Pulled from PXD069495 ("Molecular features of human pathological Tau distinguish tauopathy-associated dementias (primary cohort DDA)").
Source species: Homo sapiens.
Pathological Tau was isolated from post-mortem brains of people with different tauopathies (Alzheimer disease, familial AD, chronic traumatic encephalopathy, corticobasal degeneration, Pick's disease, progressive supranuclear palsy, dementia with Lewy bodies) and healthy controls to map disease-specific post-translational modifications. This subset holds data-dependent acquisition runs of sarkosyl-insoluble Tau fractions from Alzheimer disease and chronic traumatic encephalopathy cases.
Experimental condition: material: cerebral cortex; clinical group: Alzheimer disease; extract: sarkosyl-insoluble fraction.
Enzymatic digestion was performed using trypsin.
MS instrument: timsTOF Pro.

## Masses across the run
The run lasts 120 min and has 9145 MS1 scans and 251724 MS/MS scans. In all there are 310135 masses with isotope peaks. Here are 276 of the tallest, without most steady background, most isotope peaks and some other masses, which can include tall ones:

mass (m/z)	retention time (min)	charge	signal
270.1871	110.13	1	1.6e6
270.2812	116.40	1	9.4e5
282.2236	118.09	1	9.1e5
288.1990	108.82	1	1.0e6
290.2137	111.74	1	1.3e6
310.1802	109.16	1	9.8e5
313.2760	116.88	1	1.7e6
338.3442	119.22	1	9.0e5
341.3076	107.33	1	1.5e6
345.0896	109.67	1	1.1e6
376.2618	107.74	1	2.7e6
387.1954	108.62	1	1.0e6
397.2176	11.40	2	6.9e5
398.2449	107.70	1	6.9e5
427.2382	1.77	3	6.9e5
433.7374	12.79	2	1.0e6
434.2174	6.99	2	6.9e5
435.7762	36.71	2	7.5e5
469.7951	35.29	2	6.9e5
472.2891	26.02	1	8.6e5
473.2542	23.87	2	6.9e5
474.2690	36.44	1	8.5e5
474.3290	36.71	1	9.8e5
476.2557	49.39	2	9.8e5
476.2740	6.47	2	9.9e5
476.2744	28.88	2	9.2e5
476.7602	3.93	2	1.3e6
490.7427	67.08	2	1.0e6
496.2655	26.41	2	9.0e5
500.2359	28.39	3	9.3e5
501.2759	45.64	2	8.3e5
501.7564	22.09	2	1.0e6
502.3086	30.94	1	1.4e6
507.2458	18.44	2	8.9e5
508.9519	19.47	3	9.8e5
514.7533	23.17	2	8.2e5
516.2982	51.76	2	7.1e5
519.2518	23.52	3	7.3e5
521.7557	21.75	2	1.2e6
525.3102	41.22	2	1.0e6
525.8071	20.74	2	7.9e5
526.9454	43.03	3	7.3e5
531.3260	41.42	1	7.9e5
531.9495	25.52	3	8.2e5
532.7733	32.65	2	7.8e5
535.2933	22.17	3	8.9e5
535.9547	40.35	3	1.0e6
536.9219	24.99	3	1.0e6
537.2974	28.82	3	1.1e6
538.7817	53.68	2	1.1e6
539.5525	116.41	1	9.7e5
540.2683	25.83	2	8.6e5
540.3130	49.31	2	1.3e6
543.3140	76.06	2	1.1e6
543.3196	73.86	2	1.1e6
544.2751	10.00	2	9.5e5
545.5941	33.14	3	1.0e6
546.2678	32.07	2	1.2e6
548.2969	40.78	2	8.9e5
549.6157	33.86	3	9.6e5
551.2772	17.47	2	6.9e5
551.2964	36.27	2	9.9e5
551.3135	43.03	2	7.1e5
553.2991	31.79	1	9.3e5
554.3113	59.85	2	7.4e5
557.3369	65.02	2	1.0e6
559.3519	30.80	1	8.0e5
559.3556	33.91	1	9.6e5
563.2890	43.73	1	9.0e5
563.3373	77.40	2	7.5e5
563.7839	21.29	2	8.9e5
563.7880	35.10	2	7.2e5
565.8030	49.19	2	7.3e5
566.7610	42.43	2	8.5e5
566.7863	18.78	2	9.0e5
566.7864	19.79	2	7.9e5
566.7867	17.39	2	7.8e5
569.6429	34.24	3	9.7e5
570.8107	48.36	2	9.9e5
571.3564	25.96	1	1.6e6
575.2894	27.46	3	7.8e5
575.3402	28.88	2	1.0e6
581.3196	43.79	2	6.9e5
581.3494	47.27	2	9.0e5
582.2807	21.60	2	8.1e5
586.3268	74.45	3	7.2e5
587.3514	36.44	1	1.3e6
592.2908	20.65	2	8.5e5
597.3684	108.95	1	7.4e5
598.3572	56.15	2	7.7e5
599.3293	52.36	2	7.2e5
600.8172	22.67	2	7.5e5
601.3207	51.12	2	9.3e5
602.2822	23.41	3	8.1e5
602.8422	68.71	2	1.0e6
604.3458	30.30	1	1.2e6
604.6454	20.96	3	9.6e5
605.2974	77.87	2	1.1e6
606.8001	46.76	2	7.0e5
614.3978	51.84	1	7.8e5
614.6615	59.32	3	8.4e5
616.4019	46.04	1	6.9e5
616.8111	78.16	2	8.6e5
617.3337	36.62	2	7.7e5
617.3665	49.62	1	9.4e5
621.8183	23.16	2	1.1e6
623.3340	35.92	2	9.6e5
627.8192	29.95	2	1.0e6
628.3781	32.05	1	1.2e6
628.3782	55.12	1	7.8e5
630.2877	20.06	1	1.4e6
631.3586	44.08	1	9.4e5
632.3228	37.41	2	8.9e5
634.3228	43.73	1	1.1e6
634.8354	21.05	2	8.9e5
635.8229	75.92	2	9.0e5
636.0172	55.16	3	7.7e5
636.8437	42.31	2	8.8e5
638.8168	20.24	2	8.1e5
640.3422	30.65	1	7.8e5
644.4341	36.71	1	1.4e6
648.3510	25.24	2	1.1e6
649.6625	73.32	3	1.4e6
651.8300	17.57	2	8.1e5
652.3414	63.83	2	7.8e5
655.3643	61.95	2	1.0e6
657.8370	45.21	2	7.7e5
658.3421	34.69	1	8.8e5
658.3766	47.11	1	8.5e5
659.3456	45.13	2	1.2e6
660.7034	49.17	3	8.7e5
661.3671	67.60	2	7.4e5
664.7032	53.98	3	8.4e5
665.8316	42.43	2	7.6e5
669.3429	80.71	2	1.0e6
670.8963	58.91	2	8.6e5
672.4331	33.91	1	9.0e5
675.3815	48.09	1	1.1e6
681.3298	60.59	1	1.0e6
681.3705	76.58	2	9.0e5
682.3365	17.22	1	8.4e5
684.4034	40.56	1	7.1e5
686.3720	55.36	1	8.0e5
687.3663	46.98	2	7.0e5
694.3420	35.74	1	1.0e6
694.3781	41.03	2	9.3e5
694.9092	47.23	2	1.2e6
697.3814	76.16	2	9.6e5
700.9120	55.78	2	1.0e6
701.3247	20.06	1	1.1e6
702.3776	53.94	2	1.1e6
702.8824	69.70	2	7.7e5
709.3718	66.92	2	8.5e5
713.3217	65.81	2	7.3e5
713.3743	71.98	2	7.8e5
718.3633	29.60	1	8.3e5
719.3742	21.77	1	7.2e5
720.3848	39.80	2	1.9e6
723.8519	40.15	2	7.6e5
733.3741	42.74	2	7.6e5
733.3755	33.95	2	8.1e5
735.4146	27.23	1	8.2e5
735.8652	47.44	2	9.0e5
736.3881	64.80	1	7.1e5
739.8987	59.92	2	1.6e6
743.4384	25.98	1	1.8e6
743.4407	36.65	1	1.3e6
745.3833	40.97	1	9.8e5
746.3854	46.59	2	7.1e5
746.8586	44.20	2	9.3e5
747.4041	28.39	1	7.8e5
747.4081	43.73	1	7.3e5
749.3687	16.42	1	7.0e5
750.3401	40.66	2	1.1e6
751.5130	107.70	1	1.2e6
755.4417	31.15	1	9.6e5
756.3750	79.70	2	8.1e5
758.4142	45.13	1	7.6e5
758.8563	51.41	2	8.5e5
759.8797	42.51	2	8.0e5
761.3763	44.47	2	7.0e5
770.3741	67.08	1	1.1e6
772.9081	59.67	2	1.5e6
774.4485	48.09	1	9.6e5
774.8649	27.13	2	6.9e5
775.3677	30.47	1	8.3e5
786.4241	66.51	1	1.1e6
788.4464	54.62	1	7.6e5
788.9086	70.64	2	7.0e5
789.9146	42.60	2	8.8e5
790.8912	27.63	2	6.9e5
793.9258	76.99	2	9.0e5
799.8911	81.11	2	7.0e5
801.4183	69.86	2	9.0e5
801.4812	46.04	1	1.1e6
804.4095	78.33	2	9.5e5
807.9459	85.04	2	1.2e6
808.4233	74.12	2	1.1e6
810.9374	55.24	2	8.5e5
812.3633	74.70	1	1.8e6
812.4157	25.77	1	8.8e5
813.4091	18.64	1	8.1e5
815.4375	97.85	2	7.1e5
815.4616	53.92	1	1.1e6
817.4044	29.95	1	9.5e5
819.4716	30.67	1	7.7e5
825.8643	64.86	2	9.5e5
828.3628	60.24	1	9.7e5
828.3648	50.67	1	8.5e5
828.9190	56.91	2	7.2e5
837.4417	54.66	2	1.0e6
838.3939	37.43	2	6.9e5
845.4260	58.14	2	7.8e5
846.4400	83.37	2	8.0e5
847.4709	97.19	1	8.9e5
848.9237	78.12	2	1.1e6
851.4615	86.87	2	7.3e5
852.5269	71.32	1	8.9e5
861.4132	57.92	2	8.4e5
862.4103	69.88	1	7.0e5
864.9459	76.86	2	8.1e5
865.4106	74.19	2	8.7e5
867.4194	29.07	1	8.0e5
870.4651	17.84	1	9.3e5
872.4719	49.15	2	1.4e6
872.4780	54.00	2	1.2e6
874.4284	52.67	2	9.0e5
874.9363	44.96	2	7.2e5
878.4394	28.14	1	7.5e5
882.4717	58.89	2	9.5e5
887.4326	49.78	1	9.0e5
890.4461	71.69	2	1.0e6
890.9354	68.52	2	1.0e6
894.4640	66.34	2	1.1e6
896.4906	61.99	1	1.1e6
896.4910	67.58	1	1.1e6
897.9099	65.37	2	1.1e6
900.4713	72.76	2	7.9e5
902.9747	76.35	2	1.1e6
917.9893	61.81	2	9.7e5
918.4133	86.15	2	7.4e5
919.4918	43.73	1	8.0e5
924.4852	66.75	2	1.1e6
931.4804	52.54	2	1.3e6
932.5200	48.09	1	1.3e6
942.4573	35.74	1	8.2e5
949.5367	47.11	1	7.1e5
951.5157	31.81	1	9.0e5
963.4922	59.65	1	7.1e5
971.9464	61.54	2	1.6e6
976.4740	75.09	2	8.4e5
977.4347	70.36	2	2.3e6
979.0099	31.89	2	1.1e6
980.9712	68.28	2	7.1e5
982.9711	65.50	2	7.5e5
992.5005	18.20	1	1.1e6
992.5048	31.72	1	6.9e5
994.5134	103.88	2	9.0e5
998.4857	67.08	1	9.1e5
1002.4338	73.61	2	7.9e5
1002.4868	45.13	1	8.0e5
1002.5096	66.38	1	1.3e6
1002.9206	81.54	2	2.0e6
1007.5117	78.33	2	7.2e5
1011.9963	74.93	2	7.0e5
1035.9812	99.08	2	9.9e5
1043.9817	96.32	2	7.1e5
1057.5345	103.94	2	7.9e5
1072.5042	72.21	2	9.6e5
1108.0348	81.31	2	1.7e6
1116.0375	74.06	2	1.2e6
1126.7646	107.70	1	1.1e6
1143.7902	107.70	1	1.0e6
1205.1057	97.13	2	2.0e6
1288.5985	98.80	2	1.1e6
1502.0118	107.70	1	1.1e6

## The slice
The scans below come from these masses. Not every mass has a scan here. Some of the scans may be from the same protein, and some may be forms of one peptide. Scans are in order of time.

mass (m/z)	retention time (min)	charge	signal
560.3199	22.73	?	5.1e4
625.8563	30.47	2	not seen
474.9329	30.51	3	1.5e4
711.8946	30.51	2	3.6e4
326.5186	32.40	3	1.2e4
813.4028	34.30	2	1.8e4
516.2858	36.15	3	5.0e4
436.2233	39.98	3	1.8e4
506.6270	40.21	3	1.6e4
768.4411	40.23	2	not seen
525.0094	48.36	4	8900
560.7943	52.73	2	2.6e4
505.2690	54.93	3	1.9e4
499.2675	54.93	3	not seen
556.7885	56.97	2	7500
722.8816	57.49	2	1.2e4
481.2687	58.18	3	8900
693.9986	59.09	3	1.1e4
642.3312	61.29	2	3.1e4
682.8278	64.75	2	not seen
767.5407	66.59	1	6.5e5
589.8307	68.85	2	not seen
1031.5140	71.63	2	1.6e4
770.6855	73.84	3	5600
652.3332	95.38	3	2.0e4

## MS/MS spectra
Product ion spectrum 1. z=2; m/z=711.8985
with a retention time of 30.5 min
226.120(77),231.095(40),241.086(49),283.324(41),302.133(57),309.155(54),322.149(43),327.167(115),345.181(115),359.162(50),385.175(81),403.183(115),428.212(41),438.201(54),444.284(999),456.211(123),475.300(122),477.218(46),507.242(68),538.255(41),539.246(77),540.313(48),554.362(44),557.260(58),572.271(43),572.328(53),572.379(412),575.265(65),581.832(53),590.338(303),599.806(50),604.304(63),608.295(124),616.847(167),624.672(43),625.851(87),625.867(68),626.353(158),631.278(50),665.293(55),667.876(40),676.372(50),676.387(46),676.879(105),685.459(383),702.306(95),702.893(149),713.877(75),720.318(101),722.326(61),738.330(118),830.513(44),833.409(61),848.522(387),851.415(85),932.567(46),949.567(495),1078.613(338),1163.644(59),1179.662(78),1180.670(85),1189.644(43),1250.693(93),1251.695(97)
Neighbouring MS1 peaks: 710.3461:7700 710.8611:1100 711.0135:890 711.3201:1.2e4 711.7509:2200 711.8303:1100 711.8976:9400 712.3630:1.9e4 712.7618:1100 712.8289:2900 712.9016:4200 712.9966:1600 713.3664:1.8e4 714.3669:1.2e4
Rank 1: ATATETYIKPISK (secure, 99%)
What each peak is:
226.120	b3-18
302.133	internal ATE
327.167	b4-18
345.181	b4
403.183	internal TATE
444.284	y4
456.211	b5-18
507.242	internal ETYI
554.362	y5-18
557.260	b6-18
572.379	y5
575.265	b6
590.338	y10^2
616.847	y11-18^2
625.851	y11^2
676.372	y12^2
685.459	y6
702.893	precursor-18^2
720.318	b7-18
738.330	b7
830.513	y7-18
833.409	b8-18
848.522	y7
851.415	b8
949.567	y8
1078.613	y9
1179.662	y10
1180.670	y10+i
1189.644	b11
1250.693	y11
1251.695	y11+i

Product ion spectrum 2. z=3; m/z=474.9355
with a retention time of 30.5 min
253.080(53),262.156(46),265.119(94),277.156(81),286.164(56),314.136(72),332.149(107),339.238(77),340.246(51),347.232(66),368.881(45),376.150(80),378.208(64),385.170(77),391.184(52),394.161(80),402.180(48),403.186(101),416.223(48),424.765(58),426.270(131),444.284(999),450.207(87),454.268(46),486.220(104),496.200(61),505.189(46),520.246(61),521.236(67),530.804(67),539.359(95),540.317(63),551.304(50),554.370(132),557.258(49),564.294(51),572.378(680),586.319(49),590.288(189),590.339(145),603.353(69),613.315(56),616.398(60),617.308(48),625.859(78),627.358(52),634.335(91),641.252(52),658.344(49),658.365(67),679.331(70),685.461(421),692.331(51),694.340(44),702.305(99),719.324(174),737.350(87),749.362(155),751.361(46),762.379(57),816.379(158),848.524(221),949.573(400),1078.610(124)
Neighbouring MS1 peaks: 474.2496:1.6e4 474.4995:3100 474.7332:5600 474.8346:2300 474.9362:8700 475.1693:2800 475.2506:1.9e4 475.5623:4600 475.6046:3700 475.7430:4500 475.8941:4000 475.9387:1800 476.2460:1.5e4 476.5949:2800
Same neutral mass as scan 1, in a different charge state and at about the same time. The peaks in common include that scan's y4, y5, y6, y7, y8, y9, y10^2 and y11^2.
Rank 1: ATATETYIKPISK (secure, 99%)
What each peak is:
265.119	internal TY
277.156	internal YI
314.136	internal TET-18
332.149	internal TET
339.238	internal IKP
347.232	y3
376.150	internal ETY-18
394.161	internal ETY
403.186	internal TATE
424.765	y7^2
426.270	y4-18
444.284	y4
530.804	y9-18^2
554.370	y5-18
557.258	b6-18
572.378	y5
586.319	b11-18^2
590.339	y10^2
625.859	y11^2
685.461	y6
848.524	y7
949.573	y8
1078.610	y9

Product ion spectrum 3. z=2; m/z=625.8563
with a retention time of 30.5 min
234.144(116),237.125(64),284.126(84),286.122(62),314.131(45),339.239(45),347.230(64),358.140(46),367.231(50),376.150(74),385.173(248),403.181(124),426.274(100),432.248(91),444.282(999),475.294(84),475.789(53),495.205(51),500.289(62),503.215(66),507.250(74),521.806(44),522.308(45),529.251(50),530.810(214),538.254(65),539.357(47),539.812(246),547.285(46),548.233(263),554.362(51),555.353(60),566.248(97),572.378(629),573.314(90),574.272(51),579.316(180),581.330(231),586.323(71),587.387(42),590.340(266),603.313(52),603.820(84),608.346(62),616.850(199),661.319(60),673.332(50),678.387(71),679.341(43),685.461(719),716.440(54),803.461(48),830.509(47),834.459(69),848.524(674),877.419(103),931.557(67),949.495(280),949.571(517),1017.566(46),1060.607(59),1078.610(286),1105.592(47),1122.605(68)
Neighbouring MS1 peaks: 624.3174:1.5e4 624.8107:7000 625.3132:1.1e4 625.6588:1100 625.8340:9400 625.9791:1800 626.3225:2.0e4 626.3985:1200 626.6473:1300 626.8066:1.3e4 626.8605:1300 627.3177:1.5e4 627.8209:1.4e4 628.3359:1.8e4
Against scan 1, the neutral mass is about 172.08 Da lighter. The peaks in common include that scan's y4, y5, y6, y7, y8, y9 and y10^2. Shifted by that mass, divided by the ion's charge: scan 1's b6 to 403.181 (b4 here), b7 to 566.248 (b5 here), b8 to 679.341 (b6 here), b11 to 1017.566 (b9 here), y11^2 to 539.812 (y9^2 here).
Rank 1: ATETYIKPISK (secure, 99%)
What each peak is:
234.144	y2
284.126	b3-18
339.239	internal IKP
347.230	y3
385.173	b4-18
403.181	b4
426.274	y4-18
444.282	y4
475.294	y8^2
500.289	b9-18^2
507.250	internal ETYI
530.810	y9-18^2
538.254	a5
539.812	y9^2
548.233	b5-18
554.362	y5-18
555.353	y5-17
566.248	b5
572.378	y5
581.330	y10-18^2
590.340	y10^2
616.850	precursor-18^2
661.319	b6-18
679.341	b6
685.461	y6
830.509	y7-18
848.524	y7
931.557	y8-18
949.571	y8
1017.566	b9
1060.607	y9-18
1078.610	y9

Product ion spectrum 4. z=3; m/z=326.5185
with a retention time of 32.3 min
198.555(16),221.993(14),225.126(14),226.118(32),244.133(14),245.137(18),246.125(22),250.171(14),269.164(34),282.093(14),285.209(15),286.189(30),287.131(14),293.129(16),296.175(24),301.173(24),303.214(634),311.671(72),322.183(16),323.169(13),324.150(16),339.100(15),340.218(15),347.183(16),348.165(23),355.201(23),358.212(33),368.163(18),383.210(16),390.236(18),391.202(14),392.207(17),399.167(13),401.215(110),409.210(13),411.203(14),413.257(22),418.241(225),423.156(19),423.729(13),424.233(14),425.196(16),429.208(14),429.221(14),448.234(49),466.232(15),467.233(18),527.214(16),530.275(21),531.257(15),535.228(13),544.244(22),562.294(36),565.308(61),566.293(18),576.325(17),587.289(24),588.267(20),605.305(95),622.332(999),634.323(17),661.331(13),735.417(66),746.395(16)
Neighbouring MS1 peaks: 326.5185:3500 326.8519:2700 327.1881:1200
Rank 1: IEIGFDKR (secure, 99%)
What each peak is:
225.126	b2-18
286.189	y2-17
303.214	y2
311.671	y5^2
401.215	y3-17
418.241	y3
423.729	y7-18^2
565.308	y4
605.305	y5-17
622.332	y5
735.417	y6

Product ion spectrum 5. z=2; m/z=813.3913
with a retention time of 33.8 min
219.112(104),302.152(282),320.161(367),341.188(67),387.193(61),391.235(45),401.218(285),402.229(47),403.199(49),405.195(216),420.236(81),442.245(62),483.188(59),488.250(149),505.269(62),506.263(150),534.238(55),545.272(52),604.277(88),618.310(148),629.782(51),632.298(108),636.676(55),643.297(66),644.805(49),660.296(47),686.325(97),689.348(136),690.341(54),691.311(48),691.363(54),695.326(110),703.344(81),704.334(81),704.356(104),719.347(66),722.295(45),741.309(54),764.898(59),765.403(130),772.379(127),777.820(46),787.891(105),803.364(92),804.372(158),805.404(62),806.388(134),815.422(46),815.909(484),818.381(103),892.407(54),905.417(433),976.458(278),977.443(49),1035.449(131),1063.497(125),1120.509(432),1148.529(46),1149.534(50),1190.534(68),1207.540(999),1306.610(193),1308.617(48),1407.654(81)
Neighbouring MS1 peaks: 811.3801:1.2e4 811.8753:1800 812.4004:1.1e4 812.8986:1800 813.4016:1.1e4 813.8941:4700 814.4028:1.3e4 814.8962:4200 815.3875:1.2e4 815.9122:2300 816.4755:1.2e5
Rank 1: FATVSGSASEANVEEK (secure, 99%)
What each peak is:
219.112	b2
302.152	b3-18
320.161	b3
387.193	y3-18
401.218	b4-18
405.195	y3
488.250	b5-18
506.263	b5
545.272	b6-18
604.277	y12^2
618.310	y5
632.298	b7-18
644.805	y13-18^2
689.348	y6
695.326	y14-18^2
703.344	b8-18
704.334	y14^2
804.372	precursor-18^2
818.381	y7
905.417	y8
976.458	y9
1063.497	y10
1120.509	y11
1190.534	y12-17
1207.540	y12
1306.610	y13
1407.654	y14

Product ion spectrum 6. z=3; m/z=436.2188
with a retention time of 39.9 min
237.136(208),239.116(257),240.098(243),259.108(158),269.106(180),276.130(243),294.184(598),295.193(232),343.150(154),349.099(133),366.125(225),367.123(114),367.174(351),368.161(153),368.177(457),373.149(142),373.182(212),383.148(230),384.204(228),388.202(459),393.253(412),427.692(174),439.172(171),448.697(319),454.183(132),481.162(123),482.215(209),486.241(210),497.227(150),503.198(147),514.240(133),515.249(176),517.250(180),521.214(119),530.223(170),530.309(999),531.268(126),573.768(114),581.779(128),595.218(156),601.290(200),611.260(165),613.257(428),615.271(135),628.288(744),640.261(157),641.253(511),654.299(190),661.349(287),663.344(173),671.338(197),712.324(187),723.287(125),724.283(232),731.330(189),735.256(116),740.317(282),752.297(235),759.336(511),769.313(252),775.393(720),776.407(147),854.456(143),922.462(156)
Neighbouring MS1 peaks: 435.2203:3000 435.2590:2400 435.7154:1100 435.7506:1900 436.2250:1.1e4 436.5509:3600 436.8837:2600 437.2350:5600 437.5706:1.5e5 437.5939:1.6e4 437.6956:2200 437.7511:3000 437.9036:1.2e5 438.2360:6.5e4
Rank 1: QQQFNMHVFK (secure, 99%)
What each peak is:
237.136	internal HV
239.116	b2-18
240.098	b2-17
269.106	internal MH
294.184	y2
367.174	b3-18
368.161	b3-17
368.177	internal MHV
383.148	internal NMH
384.204	internal HVF
388.202	y6^2
393.253	y3
448.697	b7-18^2
514.240	b4-18
515.249	internal MHVF
517.250	y8-17^2
530.309	y4
628.288	b5-18
661.349	y5
775.393	y6
922.462	y7

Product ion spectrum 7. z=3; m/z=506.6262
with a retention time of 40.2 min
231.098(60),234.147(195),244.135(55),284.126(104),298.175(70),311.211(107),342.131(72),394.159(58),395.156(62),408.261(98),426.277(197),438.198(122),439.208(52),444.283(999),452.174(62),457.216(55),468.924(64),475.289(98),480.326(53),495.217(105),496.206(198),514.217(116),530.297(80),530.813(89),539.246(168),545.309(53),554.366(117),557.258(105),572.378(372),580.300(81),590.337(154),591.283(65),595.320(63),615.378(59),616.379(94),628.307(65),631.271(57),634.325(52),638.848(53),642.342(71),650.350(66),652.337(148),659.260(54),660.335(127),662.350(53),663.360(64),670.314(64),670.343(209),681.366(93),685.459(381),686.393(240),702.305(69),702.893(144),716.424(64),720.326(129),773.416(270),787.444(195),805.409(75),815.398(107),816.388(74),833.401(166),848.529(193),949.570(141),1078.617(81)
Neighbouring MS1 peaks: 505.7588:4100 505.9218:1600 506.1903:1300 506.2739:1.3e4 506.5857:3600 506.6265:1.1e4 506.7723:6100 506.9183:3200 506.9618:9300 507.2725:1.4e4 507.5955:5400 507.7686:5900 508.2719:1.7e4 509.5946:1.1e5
Rank 1: none found

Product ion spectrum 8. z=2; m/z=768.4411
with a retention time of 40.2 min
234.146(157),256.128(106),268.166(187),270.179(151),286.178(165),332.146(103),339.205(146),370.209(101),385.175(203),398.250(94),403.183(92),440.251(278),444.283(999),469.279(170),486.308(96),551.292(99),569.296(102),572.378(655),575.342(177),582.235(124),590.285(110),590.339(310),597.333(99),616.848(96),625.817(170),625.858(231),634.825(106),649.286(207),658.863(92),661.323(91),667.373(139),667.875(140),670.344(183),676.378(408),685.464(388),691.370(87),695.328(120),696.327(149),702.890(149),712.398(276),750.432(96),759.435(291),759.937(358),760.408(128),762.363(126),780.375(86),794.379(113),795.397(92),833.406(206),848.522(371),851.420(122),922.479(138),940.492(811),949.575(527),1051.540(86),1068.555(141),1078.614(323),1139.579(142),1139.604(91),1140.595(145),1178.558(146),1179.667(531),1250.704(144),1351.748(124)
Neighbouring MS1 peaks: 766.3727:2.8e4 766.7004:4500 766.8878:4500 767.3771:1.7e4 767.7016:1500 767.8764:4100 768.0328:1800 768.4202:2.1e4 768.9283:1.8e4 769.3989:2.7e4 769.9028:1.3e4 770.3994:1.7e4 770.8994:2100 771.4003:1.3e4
Compared with scan 2, the neutral mass is about 113.08 Da heavier. Recurring here: scan 2's y4, y5, y6, y7, y8, y9, y10^2 and y11^2.
Rank 1: LATATETYIKPISK (secure, 99%)
What each peak is:
234.146	y2
268.166	b3-18
286.178	b3
332.146	internal TET
339.205	b4-18
403.183	internal TATE
440.251	b5-18
444.283	y4
569.296	b6-18
572.378	y5
590.339	y10^2
616.848	y11-18^2
625.858	y11^2
667.373	y12-18^2
667.875	y12-17^2
670.344	b7-18
676.378	y12^2
685.464	y6
702.890	y13-18^2
759.435	precursor-18^2
759.937	precursor-17^2
833.406	b8-18
848.522	y7
851.420	b8
949.575	y8
1078.614	y9
1179.667	y10
1250.704	y11
1351.748	y12
Likely interfering peptide: VGLQAQPMHSELVK (2+, m/z 768.92): b5 469.279, y5 575.342, y6 712.398, y8 940.492, y9 1068.555

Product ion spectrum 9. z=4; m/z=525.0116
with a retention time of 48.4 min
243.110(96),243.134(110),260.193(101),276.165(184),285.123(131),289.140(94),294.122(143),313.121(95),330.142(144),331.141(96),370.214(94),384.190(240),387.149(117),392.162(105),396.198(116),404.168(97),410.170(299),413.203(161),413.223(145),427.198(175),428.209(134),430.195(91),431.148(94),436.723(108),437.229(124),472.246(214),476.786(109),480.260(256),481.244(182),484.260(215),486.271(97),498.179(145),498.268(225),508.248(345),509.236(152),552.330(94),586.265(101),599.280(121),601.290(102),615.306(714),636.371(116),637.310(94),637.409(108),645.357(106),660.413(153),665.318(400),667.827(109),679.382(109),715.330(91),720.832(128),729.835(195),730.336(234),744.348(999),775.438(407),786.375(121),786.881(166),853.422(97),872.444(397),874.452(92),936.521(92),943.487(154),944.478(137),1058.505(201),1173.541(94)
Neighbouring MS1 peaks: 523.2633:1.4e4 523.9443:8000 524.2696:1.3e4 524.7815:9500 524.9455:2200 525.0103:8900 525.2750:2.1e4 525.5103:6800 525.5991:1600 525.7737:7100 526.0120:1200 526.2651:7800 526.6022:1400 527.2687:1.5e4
Rank 1: QGGSPVIEGVDDAKEMAHTR (secure, 99%)
What each peak is:
243.110	b3
243.134	internal IE
276.165	y2
330.142	b4
387.149	internal GVDD
396.198	y3-17
410.170	b5-17
413.223	y3
427.198	b5
428.209	y7-17^2
430.195	internal DDAK
436.723	y7^2
472.246	y8^2
484.260	y4
508.248	b6-18
509.236	b6-17
615.306	y5
665.318	y12^2
720.832	y13-18^2
729.835	y13^2
730.336	y13^2+i
744.348	y6
786.375	y14^2
786.881	y14^2+i
872.444	y7
943.487	y8
1058.505	y9
1173.541	y10

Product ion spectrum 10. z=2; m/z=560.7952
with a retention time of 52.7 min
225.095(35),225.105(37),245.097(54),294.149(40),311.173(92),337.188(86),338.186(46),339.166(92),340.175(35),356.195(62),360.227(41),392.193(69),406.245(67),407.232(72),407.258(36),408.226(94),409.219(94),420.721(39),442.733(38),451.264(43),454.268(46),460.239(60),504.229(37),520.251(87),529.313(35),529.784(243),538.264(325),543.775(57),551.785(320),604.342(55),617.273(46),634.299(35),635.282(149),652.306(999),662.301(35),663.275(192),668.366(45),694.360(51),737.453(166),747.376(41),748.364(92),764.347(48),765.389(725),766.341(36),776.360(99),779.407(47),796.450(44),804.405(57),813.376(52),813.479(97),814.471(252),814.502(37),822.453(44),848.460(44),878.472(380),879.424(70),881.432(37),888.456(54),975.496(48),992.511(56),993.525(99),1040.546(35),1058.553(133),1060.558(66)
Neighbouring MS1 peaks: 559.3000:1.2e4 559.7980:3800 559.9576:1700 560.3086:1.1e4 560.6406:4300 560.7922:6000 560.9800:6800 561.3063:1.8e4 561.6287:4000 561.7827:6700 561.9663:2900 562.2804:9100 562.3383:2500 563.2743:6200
Rank 1: QNLLNEFSR (secure, 99%)
What each peak is:
225.095	b2-18
338.186	b3-18
339.166	b3-17
356.195	b3
392.193	y3-17
409.219	y3
451.264	b4-18
520.251	y4-18
538.264	y4
551.785	precursor-18^2
634.299	y5-18
635.282	y5-17
652.306	y5
694.360	b6-18
747.376	y6-18
748.364	y6-17
765.389	y6
878.472	y7
975.496	y8-17
992.511	y8

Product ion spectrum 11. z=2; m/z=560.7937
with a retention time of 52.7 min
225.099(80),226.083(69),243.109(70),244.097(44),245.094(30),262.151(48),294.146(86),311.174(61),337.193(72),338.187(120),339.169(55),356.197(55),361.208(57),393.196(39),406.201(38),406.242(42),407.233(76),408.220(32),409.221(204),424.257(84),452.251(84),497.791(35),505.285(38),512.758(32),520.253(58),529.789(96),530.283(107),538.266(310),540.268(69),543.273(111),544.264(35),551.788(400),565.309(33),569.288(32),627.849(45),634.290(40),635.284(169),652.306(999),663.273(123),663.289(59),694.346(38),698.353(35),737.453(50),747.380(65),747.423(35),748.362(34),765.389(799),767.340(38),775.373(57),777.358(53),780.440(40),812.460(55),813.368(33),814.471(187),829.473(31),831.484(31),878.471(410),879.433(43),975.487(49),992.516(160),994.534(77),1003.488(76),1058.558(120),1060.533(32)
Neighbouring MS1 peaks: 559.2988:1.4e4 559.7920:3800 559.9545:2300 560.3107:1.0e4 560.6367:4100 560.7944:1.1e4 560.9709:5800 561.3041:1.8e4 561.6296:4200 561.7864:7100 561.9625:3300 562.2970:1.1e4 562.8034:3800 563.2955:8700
Same precursor as scan 10 and at about the same time. Shared peaks include that scan's b3, y3, y4, y5, y6, y7 and y8.
Rank 1: QNLLNEFSR (secure, 99%)
What each peak is:
225.099	b2-18
226.083	b2-17
243.109	b2
262.151	y2
338.187	b3-18
339.169	b3-17
356.197	b3
409.221	y3
452.251	b4-17
520.253	y4-18
538.266	y4
551.788	precursor-18^2
565.309	b5-18
634.290	y5-18
635.284	y5-17
652.306	y5
694.346	b6-18
747.380	y6-18
748.362	y6-17
765.389	y6
878.471	y7
975.487	y8-17
992.516	y8

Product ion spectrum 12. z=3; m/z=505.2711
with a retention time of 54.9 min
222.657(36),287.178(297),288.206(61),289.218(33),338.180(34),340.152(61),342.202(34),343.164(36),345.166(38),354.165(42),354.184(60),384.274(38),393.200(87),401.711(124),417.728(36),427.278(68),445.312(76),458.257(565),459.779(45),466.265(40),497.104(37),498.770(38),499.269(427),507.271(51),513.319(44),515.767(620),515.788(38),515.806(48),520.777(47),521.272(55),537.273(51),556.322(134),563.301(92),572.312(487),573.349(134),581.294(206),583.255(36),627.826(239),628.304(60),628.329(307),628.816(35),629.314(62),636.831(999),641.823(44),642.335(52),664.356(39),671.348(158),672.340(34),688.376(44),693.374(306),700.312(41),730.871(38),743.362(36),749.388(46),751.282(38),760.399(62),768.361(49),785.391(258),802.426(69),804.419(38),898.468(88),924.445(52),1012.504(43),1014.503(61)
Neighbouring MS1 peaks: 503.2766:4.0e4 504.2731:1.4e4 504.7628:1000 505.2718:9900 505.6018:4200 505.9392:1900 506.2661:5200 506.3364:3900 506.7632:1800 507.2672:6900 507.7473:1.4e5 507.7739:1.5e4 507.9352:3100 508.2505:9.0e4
Rank 1: QLELDLNDERLR (secure, 99%)
What each peak is:
222.657	y3^2
287.178	y4^2
288.206	y2
342.202	internal LDL
343.164	internal DLN
354.165	b3-17
393.200	y6-17^2
401.711	y6^2
427.278	y3-17
458.257	y7^2
466.265	b4-18
499.269	precursor-18^3
515.767	y8^2
556.322	y4-17
563.301	y9-18^2
572.312	y9^2
573.349	y4
581.294	b5-18
627.826	y10-18^2
628.329	y10-17^2
636.831	y10^2
671.348	y5-17
688.376	y5
693.374	y11^2
785.391	y6-17
802.426	y6
898.468	y7-17
924.445	b8-17
1012.504	y8-18

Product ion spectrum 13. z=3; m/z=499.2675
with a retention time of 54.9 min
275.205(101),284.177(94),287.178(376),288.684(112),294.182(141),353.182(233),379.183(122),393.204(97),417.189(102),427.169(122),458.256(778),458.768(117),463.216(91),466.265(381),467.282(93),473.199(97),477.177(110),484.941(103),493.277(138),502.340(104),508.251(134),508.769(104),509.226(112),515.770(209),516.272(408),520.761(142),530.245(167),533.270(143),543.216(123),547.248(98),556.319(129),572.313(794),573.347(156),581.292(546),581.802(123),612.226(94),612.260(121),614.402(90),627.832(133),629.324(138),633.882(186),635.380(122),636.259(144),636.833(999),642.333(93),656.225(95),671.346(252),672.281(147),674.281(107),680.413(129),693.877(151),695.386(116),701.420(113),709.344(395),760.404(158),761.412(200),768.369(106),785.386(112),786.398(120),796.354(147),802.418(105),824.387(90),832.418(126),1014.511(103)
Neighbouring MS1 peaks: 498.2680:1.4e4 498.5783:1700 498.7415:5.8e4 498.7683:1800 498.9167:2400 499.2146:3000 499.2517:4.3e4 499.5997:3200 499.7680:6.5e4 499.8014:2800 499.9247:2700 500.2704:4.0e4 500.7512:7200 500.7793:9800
Compared with scan 12, the neutral mass is about 18.01 Da lighter. The peaks in common include that scan's y4, y4^2, y6, y7^2, y8^2 and y9^2. Moved by the same mass, divided by the ion's charge: scan 12's y10^2 to 627.832.
Rank 1: QLE[Dehydrated]LDLNDERLR (favoured, 75%); alternatively none of these (outside chance, 25%)
What each peak is:
287.178	y4^2
353.182	b3
393.204	y6-17^2
458.256	y7^2
466.265	b4
515.770	y8^2
556.319	y4-17
572.313	y9^2
573.347	y4
581.292	b5
627.832	y10^2
671.346	y5-17
785.386	y6-17
802.418	y6

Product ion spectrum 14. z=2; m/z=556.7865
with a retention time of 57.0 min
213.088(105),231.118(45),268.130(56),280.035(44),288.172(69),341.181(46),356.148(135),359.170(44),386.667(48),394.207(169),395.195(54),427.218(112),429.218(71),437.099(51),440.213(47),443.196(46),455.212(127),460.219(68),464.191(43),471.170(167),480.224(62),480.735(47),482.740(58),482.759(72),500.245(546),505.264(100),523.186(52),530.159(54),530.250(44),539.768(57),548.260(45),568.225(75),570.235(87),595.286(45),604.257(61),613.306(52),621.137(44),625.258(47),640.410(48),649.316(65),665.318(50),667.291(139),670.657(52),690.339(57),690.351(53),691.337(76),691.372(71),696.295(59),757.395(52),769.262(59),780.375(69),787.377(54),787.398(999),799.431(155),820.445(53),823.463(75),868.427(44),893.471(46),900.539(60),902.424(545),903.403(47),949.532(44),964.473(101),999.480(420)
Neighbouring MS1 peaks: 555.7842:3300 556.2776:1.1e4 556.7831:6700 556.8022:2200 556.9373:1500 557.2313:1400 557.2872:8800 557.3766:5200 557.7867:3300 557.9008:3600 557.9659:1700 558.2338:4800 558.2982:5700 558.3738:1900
Rank 1: IPDPEEVWK (secure, 99%)
What each peak is:
213.088	internal PD
356.148	internal PEE
394.207	y6^2
443.196	y7-17^2
455.212	internal PEEV
471.170	internal DPEE
500.245	y8^2
568.225	internal PDPEE
667.291	internal PDPEEV
690.351	y5
780.375	b7
787.398	y6
902.424	y7
999.480	y8

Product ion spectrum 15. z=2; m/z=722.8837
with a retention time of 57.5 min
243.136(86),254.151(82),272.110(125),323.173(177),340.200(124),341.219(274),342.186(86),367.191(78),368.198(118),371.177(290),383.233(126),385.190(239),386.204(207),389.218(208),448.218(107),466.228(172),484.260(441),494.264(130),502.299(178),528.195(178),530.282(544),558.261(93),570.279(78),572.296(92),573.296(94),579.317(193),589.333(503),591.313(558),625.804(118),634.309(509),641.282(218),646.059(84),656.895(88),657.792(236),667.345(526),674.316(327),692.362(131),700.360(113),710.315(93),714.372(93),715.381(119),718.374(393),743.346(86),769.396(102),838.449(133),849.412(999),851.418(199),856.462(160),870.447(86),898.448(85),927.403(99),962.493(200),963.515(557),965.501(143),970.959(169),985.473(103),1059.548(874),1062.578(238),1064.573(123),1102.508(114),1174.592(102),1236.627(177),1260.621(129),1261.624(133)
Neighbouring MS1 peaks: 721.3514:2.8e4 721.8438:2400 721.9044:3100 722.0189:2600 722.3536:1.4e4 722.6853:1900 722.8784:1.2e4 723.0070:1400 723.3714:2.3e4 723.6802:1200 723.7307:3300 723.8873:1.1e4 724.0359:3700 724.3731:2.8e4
Rank 1: LASNPIMESIGNAK (secure, 99%)
What each peak is:
254.151	b3-18
342.186	internal PIM
368.198	b4-18
386.204	b4
389.218	y4
466.228	b5-17
502.299	y5
530.282	y10^2
558.261	internal PIMES
572.296	y6-17
579.317	b6-17
589.333	y6
700.360	y7-18
714.372	precursor-17^2
718.374	y7
849.412	y8
962.493	y9
1059.548	y10
1260.621	y12
1261.624	y12+i

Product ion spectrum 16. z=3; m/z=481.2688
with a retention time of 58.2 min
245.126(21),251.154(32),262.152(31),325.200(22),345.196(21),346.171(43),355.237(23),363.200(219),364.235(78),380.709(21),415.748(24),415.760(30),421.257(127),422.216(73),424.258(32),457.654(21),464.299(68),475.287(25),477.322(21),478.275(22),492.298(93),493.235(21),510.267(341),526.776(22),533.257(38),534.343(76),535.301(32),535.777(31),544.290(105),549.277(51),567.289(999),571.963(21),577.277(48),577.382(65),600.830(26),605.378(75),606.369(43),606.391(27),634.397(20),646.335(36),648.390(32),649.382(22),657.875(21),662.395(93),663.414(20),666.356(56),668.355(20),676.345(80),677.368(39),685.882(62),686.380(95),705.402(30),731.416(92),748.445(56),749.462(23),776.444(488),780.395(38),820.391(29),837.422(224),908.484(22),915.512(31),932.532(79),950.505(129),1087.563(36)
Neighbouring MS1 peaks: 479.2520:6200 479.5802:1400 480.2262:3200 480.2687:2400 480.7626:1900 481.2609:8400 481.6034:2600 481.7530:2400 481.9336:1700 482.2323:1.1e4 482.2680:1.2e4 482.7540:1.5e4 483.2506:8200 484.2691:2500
Rank 1: AGILHLGNVGFTSR (secure, 99%)
What each peak is:
245.126	y2-17
262.152	y2
346.171	y3-17
355.237	b4
363.200	y3
364.235	internal ILH
421.257	internal GILH
422.216	internal HLGN
464.299	a5
477.322	internal ILHL
492.298	b5
493.235	y4-17
510.267	y4
535.777	y10-17^2
544.290	y10^2
549.277	y5-18
567.289	y5
577.382	a6
600.830	y11^2
605.378	b6
662.395	b7
666.356	y6
677.368	y13-17^2
685.882	y13^2
686.380	y13^2+i
748.445	a8
776.444	b8
780.395	y7
820.391	y8-17
837.422	y8
915.512	b10-17
932.532	b10
950.505	y9
1087.563	y10

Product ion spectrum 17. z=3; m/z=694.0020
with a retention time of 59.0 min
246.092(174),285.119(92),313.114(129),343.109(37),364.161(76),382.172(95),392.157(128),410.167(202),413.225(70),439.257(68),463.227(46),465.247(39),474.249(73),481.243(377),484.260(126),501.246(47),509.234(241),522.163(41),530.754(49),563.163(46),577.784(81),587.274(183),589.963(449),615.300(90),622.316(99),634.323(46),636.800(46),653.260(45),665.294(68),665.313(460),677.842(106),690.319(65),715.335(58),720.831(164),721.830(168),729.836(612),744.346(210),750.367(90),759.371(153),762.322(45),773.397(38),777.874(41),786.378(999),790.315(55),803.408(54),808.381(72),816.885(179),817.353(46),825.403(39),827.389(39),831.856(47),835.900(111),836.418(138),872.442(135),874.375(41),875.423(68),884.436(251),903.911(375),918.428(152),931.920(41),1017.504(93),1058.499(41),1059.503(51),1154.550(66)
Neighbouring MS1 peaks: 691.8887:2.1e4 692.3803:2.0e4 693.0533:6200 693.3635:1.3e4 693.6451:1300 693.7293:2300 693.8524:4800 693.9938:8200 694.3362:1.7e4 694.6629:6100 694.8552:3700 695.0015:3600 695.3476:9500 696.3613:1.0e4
Against scan 9, the neutral mass is about 17.03 Da lighter. The peaks in common include that scan's y4, y5, y6, y7, y9, y12^2, y13^2 and y14^2. Shifted by that mass: that scan's b4 to 313.114, b5 to 410.167.
Rank 1: [Gln->pyro-Glu]-QGGSPVIEGVDDAKEMAHTR (secure, 99%)
What each peak is:
285.119	a4
313.114	b4
364.161	y6-17^2
382.172	a5
392.157	b5-18
410.167	b5
413.225	y3
439.257	internal PVIE
481.243	a6
484.260	y4
509.234	b6
587.274	y10^2
615.300	y5
622.316	b7
636.800	y11^2
665.313	y12^2
720.831	y13-18^2
729.836	y13^2
744.346	y6
777.874	y14-17^2
786.378	y14^2
808.381	b9
827.389	y15-17^2
835.900	y15^2
872.442	y7
875.423	y16-18^2
884.436	y16^2
1058.499	y9
1059.503	y9+i

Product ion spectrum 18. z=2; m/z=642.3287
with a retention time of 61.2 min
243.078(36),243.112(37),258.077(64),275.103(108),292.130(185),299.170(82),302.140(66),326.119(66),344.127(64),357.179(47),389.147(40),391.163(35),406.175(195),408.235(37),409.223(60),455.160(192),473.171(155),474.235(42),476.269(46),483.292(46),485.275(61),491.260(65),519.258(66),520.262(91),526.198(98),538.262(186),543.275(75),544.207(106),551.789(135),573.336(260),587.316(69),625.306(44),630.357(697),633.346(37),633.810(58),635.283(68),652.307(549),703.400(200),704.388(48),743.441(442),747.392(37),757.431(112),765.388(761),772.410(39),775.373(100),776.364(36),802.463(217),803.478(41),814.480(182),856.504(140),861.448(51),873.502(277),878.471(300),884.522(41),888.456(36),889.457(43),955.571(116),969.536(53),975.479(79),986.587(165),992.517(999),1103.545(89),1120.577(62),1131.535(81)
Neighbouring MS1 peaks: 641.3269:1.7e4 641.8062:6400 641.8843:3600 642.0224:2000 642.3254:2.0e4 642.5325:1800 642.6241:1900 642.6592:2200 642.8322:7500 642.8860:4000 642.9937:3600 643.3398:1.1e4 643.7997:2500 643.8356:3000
Against scan 10, the neutral mass is about 163.07 Da heavier. The peaks in common include that scan's y3, y4, y5, y6, y7 and y8. Shifted by that mass: that scan's b3 to 519.258 (b4 here).
Rank 1: YQNLLNEFSR (secure, 99%)
What each peak is:
243.112	internal QN
275.103	b2-17
292.130	b2
357.179	internal LNE
389.147	b3-17
391.163	internal NEF
406.175	b3
409.223	y3
491.260	a4
519.258	b4
538.262	y4
551.789	y9-18^2
633.810	precursor-17^2
635.283	y5-17
652.307	y5
765.388	y6
861.448	y7-17
878.471	y7
992.517	y8
1103.545	y9-17
1120.577	y9

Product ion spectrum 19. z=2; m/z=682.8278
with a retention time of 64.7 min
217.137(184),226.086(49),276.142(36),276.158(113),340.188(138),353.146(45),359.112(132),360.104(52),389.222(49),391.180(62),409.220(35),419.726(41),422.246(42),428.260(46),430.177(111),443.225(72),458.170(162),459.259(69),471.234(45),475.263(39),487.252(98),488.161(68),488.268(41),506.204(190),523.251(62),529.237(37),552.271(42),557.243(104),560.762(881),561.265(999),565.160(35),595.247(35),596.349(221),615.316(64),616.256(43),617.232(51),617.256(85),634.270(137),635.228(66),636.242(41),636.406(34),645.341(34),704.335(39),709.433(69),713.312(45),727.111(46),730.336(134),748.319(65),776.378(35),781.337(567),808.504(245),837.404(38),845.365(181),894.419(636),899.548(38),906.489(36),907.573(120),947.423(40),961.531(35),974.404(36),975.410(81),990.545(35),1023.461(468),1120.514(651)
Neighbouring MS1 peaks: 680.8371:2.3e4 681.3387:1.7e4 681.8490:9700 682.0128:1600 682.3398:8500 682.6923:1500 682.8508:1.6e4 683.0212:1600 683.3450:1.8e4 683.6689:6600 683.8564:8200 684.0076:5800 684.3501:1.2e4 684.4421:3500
Rank 1: MLPELFQDDEK (secure, 99%)
What each peak is:
217.137	a2
276.158	y2
340.188	internal LPE
360.104	internal DDE
391.180	y3
471.234	b4
487.252	internal PELF
488.161	internal QDDE
506.204	y4
560.762	y9^2
561.265	y9^2+i
615.316	internal PELFQ
616.256	y5-18
617.232	y5-17
634.270	y5
730.336	internal PELFQD
781.337	y6
894.419	y7
1023.461	y8
1120.514	y9

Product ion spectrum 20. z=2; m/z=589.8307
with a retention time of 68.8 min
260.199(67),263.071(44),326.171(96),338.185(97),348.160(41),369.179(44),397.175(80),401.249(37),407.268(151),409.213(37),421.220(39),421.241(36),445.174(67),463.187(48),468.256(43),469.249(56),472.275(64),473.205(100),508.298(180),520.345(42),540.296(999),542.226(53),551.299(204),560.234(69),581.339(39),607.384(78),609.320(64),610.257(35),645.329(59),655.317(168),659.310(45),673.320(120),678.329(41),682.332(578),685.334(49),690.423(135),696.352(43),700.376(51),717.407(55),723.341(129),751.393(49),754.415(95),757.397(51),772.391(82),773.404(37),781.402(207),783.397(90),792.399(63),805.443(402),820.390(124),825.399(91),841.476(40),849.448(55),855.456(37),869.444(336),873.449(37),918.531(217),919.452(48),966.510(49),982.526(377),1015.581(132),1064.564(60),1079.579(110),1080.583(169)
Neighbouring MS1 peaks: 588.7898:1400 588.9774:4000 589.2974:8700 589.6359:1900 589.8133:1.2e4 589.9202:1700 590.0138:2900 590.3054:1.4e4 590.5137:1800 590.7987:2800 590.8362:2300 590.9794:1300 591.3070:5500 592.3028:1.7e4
Rank 1: VPLDM[Oxidation]SLFLK (secure, 99%)
What each peak is:
260.199	y2
326.171	internal PLD
348.160	internal M[Oxidation]SL
407.268	y3
463.187	internal LDM[Oxidation]S
473.205	internal PLDM[Oxidation]
508.298	y9-64^2
520.345	y4
540.296	y9^2
560.234	internal PLDM[Oxidation]S
607.384	y5
659.310	b6
673.320	internal PLDM[Oxidation]SL
690.423	y6-64
754.415	y6
772.391	b7
805.443	y7-64
855.456	b8-64
869.444	y7
918.531	y8-64
919.452	b8
982.526	y8
1015.581	y9-64
1079.579	y9

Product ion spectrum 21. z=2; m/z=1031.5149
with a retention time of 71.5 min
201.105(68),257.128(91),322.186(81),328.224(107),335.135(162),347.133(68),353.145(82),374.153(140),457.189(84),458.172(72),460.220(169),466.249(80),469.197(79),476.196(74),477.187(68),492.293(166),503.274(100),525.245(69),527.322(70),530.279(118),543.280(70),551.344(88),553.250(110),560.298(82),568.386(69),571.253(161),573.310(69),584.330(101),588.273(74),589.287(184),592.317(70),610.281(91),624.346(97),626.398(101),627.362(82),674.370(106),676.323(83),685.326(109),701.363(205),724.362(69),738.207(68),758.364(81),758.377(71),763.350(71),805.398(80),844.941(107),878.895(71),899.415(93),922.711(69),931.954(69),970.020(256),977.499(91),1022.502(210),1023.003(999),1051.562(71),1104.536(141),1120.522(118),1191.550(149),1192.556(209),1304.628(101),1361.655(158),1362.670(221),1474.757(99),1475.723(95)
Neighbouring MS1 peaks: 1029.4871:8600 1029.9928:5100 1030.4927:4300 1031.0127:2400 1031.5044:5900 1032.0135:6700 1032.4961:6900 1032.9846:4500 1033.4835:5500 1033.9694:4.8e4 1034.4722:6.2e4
Rank 1: QAC[Propionamide]TLLGISESHQMGIFR (secure, 99%)
What each peak is:
322.186	y2
328.224	internal TLL
374.153	b3
457.189	b4-18
458.172	b4-17
460.220	internal AC[Propionamide]TL
492.293	y4
571.253	b5-17
588.273	b5
701.363	b6
758.377	b7
844.941	y15^2
931.954	y16^2
1022.502	precursor-18^2
1023.003	precursor-17^2
1104.536	y9
1191.550	y10
1192.556	y10+i
1304.628	y11
1361.655	y12
1362.670	y12+i
1474.757	y13

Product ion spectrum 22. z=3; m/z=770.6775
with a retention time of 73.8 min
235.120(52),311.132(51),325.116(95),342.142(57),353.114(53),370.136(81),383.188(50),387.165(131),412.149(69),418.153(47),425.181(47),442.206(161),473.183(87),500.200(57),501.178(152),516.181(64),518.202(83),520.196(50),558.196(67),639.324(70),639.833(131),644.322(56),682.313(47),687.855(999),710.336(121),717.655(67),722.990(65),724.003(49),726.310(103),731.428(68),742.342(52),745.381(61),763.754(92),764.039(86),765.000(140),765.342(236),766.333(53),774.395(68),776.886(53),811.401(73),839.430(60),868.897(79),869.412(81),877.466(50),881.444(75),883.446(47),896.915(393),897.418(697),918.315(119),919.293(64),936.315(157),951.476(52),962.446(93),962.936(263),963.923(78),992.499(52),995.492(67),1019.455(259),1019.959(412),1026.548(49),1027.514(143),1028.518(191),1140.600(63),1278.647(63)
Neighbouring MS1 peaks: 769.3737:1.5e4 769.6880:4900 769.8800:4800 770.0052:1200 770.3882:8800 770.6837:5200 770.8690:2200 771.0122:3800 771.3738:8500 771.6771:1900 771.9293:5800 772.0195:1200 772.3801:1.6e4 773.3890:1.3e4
Rank 1: SGQNMGDMDPHIFAVAEEAYK (probable, 90%)
What each peak is:
235.120	internal PH
370.136	b4-17
387.165	b4
500.200	b5-18
501.178	b5-17
518.202	b5
558.196	b6-17
639.324	y11^2
687.855	y12^2
710.336	y6
745.381	y13^2
765.000	precursor-17^3
896.915	y16^2
897.418	y16^2+i
918.315	b9-18
919.293	b9-17
936.315	b9
962.446	y17^2
1019.455	y18^2
1019.959	y18^2+i
1027.514	y9
1140.600	y10

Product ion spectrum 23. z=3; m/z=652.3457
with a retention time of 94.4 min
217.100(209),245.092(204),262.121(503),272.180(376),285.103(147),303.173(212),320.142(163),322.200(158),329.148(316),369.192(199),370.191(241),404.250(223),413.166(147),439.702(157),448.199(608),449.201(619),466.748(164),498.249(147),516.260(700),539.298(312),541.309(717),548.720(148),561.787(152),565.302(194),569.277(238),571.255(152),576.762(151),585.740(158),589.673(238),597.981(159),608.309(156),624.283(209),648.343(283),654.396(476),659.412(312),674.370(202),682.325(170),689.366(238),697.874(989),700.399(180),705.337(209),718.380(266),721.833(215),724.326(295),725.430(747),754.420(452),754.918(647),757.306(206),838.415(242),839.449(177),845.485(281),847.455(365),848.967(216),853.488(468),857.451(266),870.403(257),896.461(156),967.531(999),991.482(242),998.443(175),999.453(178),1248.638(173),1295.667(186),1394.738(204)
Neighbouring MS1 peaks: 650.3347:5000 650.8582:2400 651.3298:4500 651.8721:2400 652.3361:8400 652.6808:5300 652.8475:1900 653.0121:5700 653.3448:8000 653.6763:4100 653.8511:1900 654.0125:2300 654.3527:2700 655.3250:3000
Rank 1: FNWIVDNVNQALHSAVK (secure, 99%)
What each peak is:
245.092	b2-17
262.121	b2
329.148	internal VDN
404.250	y4
448.199	b3
541.309	y5
565.302	y15^3
648.343	y12^2
654.396	y6
689.366	y13-17^2
697.874	y13^2
725.430	y7
754.420	y14^2
754.918	y14^2+i
847.455	y15^2
853.488	y8
967.531	y9
1295.667	y12
1394.738	y13

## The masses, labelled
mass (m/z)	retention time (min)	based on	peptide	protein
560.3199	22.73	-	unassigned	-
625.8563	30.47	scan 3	ATETYIKPISK	MYO5A
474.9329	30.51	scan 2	ATATETYIKPISK	MYO5A
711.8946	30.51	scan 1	ATATETYIKPISK	MYO5A
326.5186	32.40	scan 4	IEIGFDKR	MYO5A
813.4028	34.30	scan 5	FATVSGSASEANVEEK	MYO5A
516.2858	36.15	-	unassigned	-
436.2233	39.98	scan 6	QQQFNMHVFK	MYO5A (or a close relative)
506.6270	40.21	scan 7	unassigned	-
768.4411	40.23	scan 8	LATATETYIKPISK	MYO5A
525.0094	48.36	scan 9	QGGSPVIEGVDDAKEMAHTR	MYO5A
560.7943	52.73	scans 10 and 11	QNLLNEFSR	MYO5A
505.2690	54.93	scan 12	QLELDLNDERLR	MYO5A
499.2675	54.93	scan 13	QLE[Dehydrated]LDLNDERLR (uncertain)	MYO5A, if the peptide is right
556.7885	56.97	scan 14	IPDPEEVWK	MYO5A (or a close relative)
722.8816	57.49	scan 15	LASNPIMESIGNAK	MYO5A
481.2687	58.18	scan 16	AGILHLGNVGFTSR	MYO5A
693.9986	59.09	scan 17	[Gln->pyro-Glu]-QGGSPVIEGVDDAKEMAHTR	MYO5A
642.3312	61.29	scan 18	YQNLLNEFSR	MYO5A
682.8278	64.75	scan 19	MLPELFQDDEK	MYO5A
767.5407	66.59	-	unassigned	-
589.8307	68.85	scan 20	VPLDM[Oxidation]SLFLK	MYO5A
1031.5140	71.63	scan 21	QAC[Propionamide]TLLGISESHQMGIFR	MYO5A
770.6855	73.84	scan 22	SGQNMGDMDPHIFAVAEEAYK	MYO5A (or a close relative)
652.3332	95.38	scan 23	FNWIVDNVNQALHSAVK	MYO5A

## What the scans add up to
- Scans 1, 2, 3, 4, 5, 6, 8, 9, 10, 11, 12, 14, 15, 16, 17, 18, 19, 20, 21, 22 and 23: 18 peptides of Unconventional myosin-Va (MYO5A, Q9Y4I1). These scans cover residues 15-23, 128-148, 180-195, 197-210, 224-231, 290-327, 330-343, 380-393, 412-428, 462-471, 587-597, 1066-1087 and 1148-1157 of its 1855 residues. 3 of the peptides could also come from a close relative. Scan 13 may belong here too.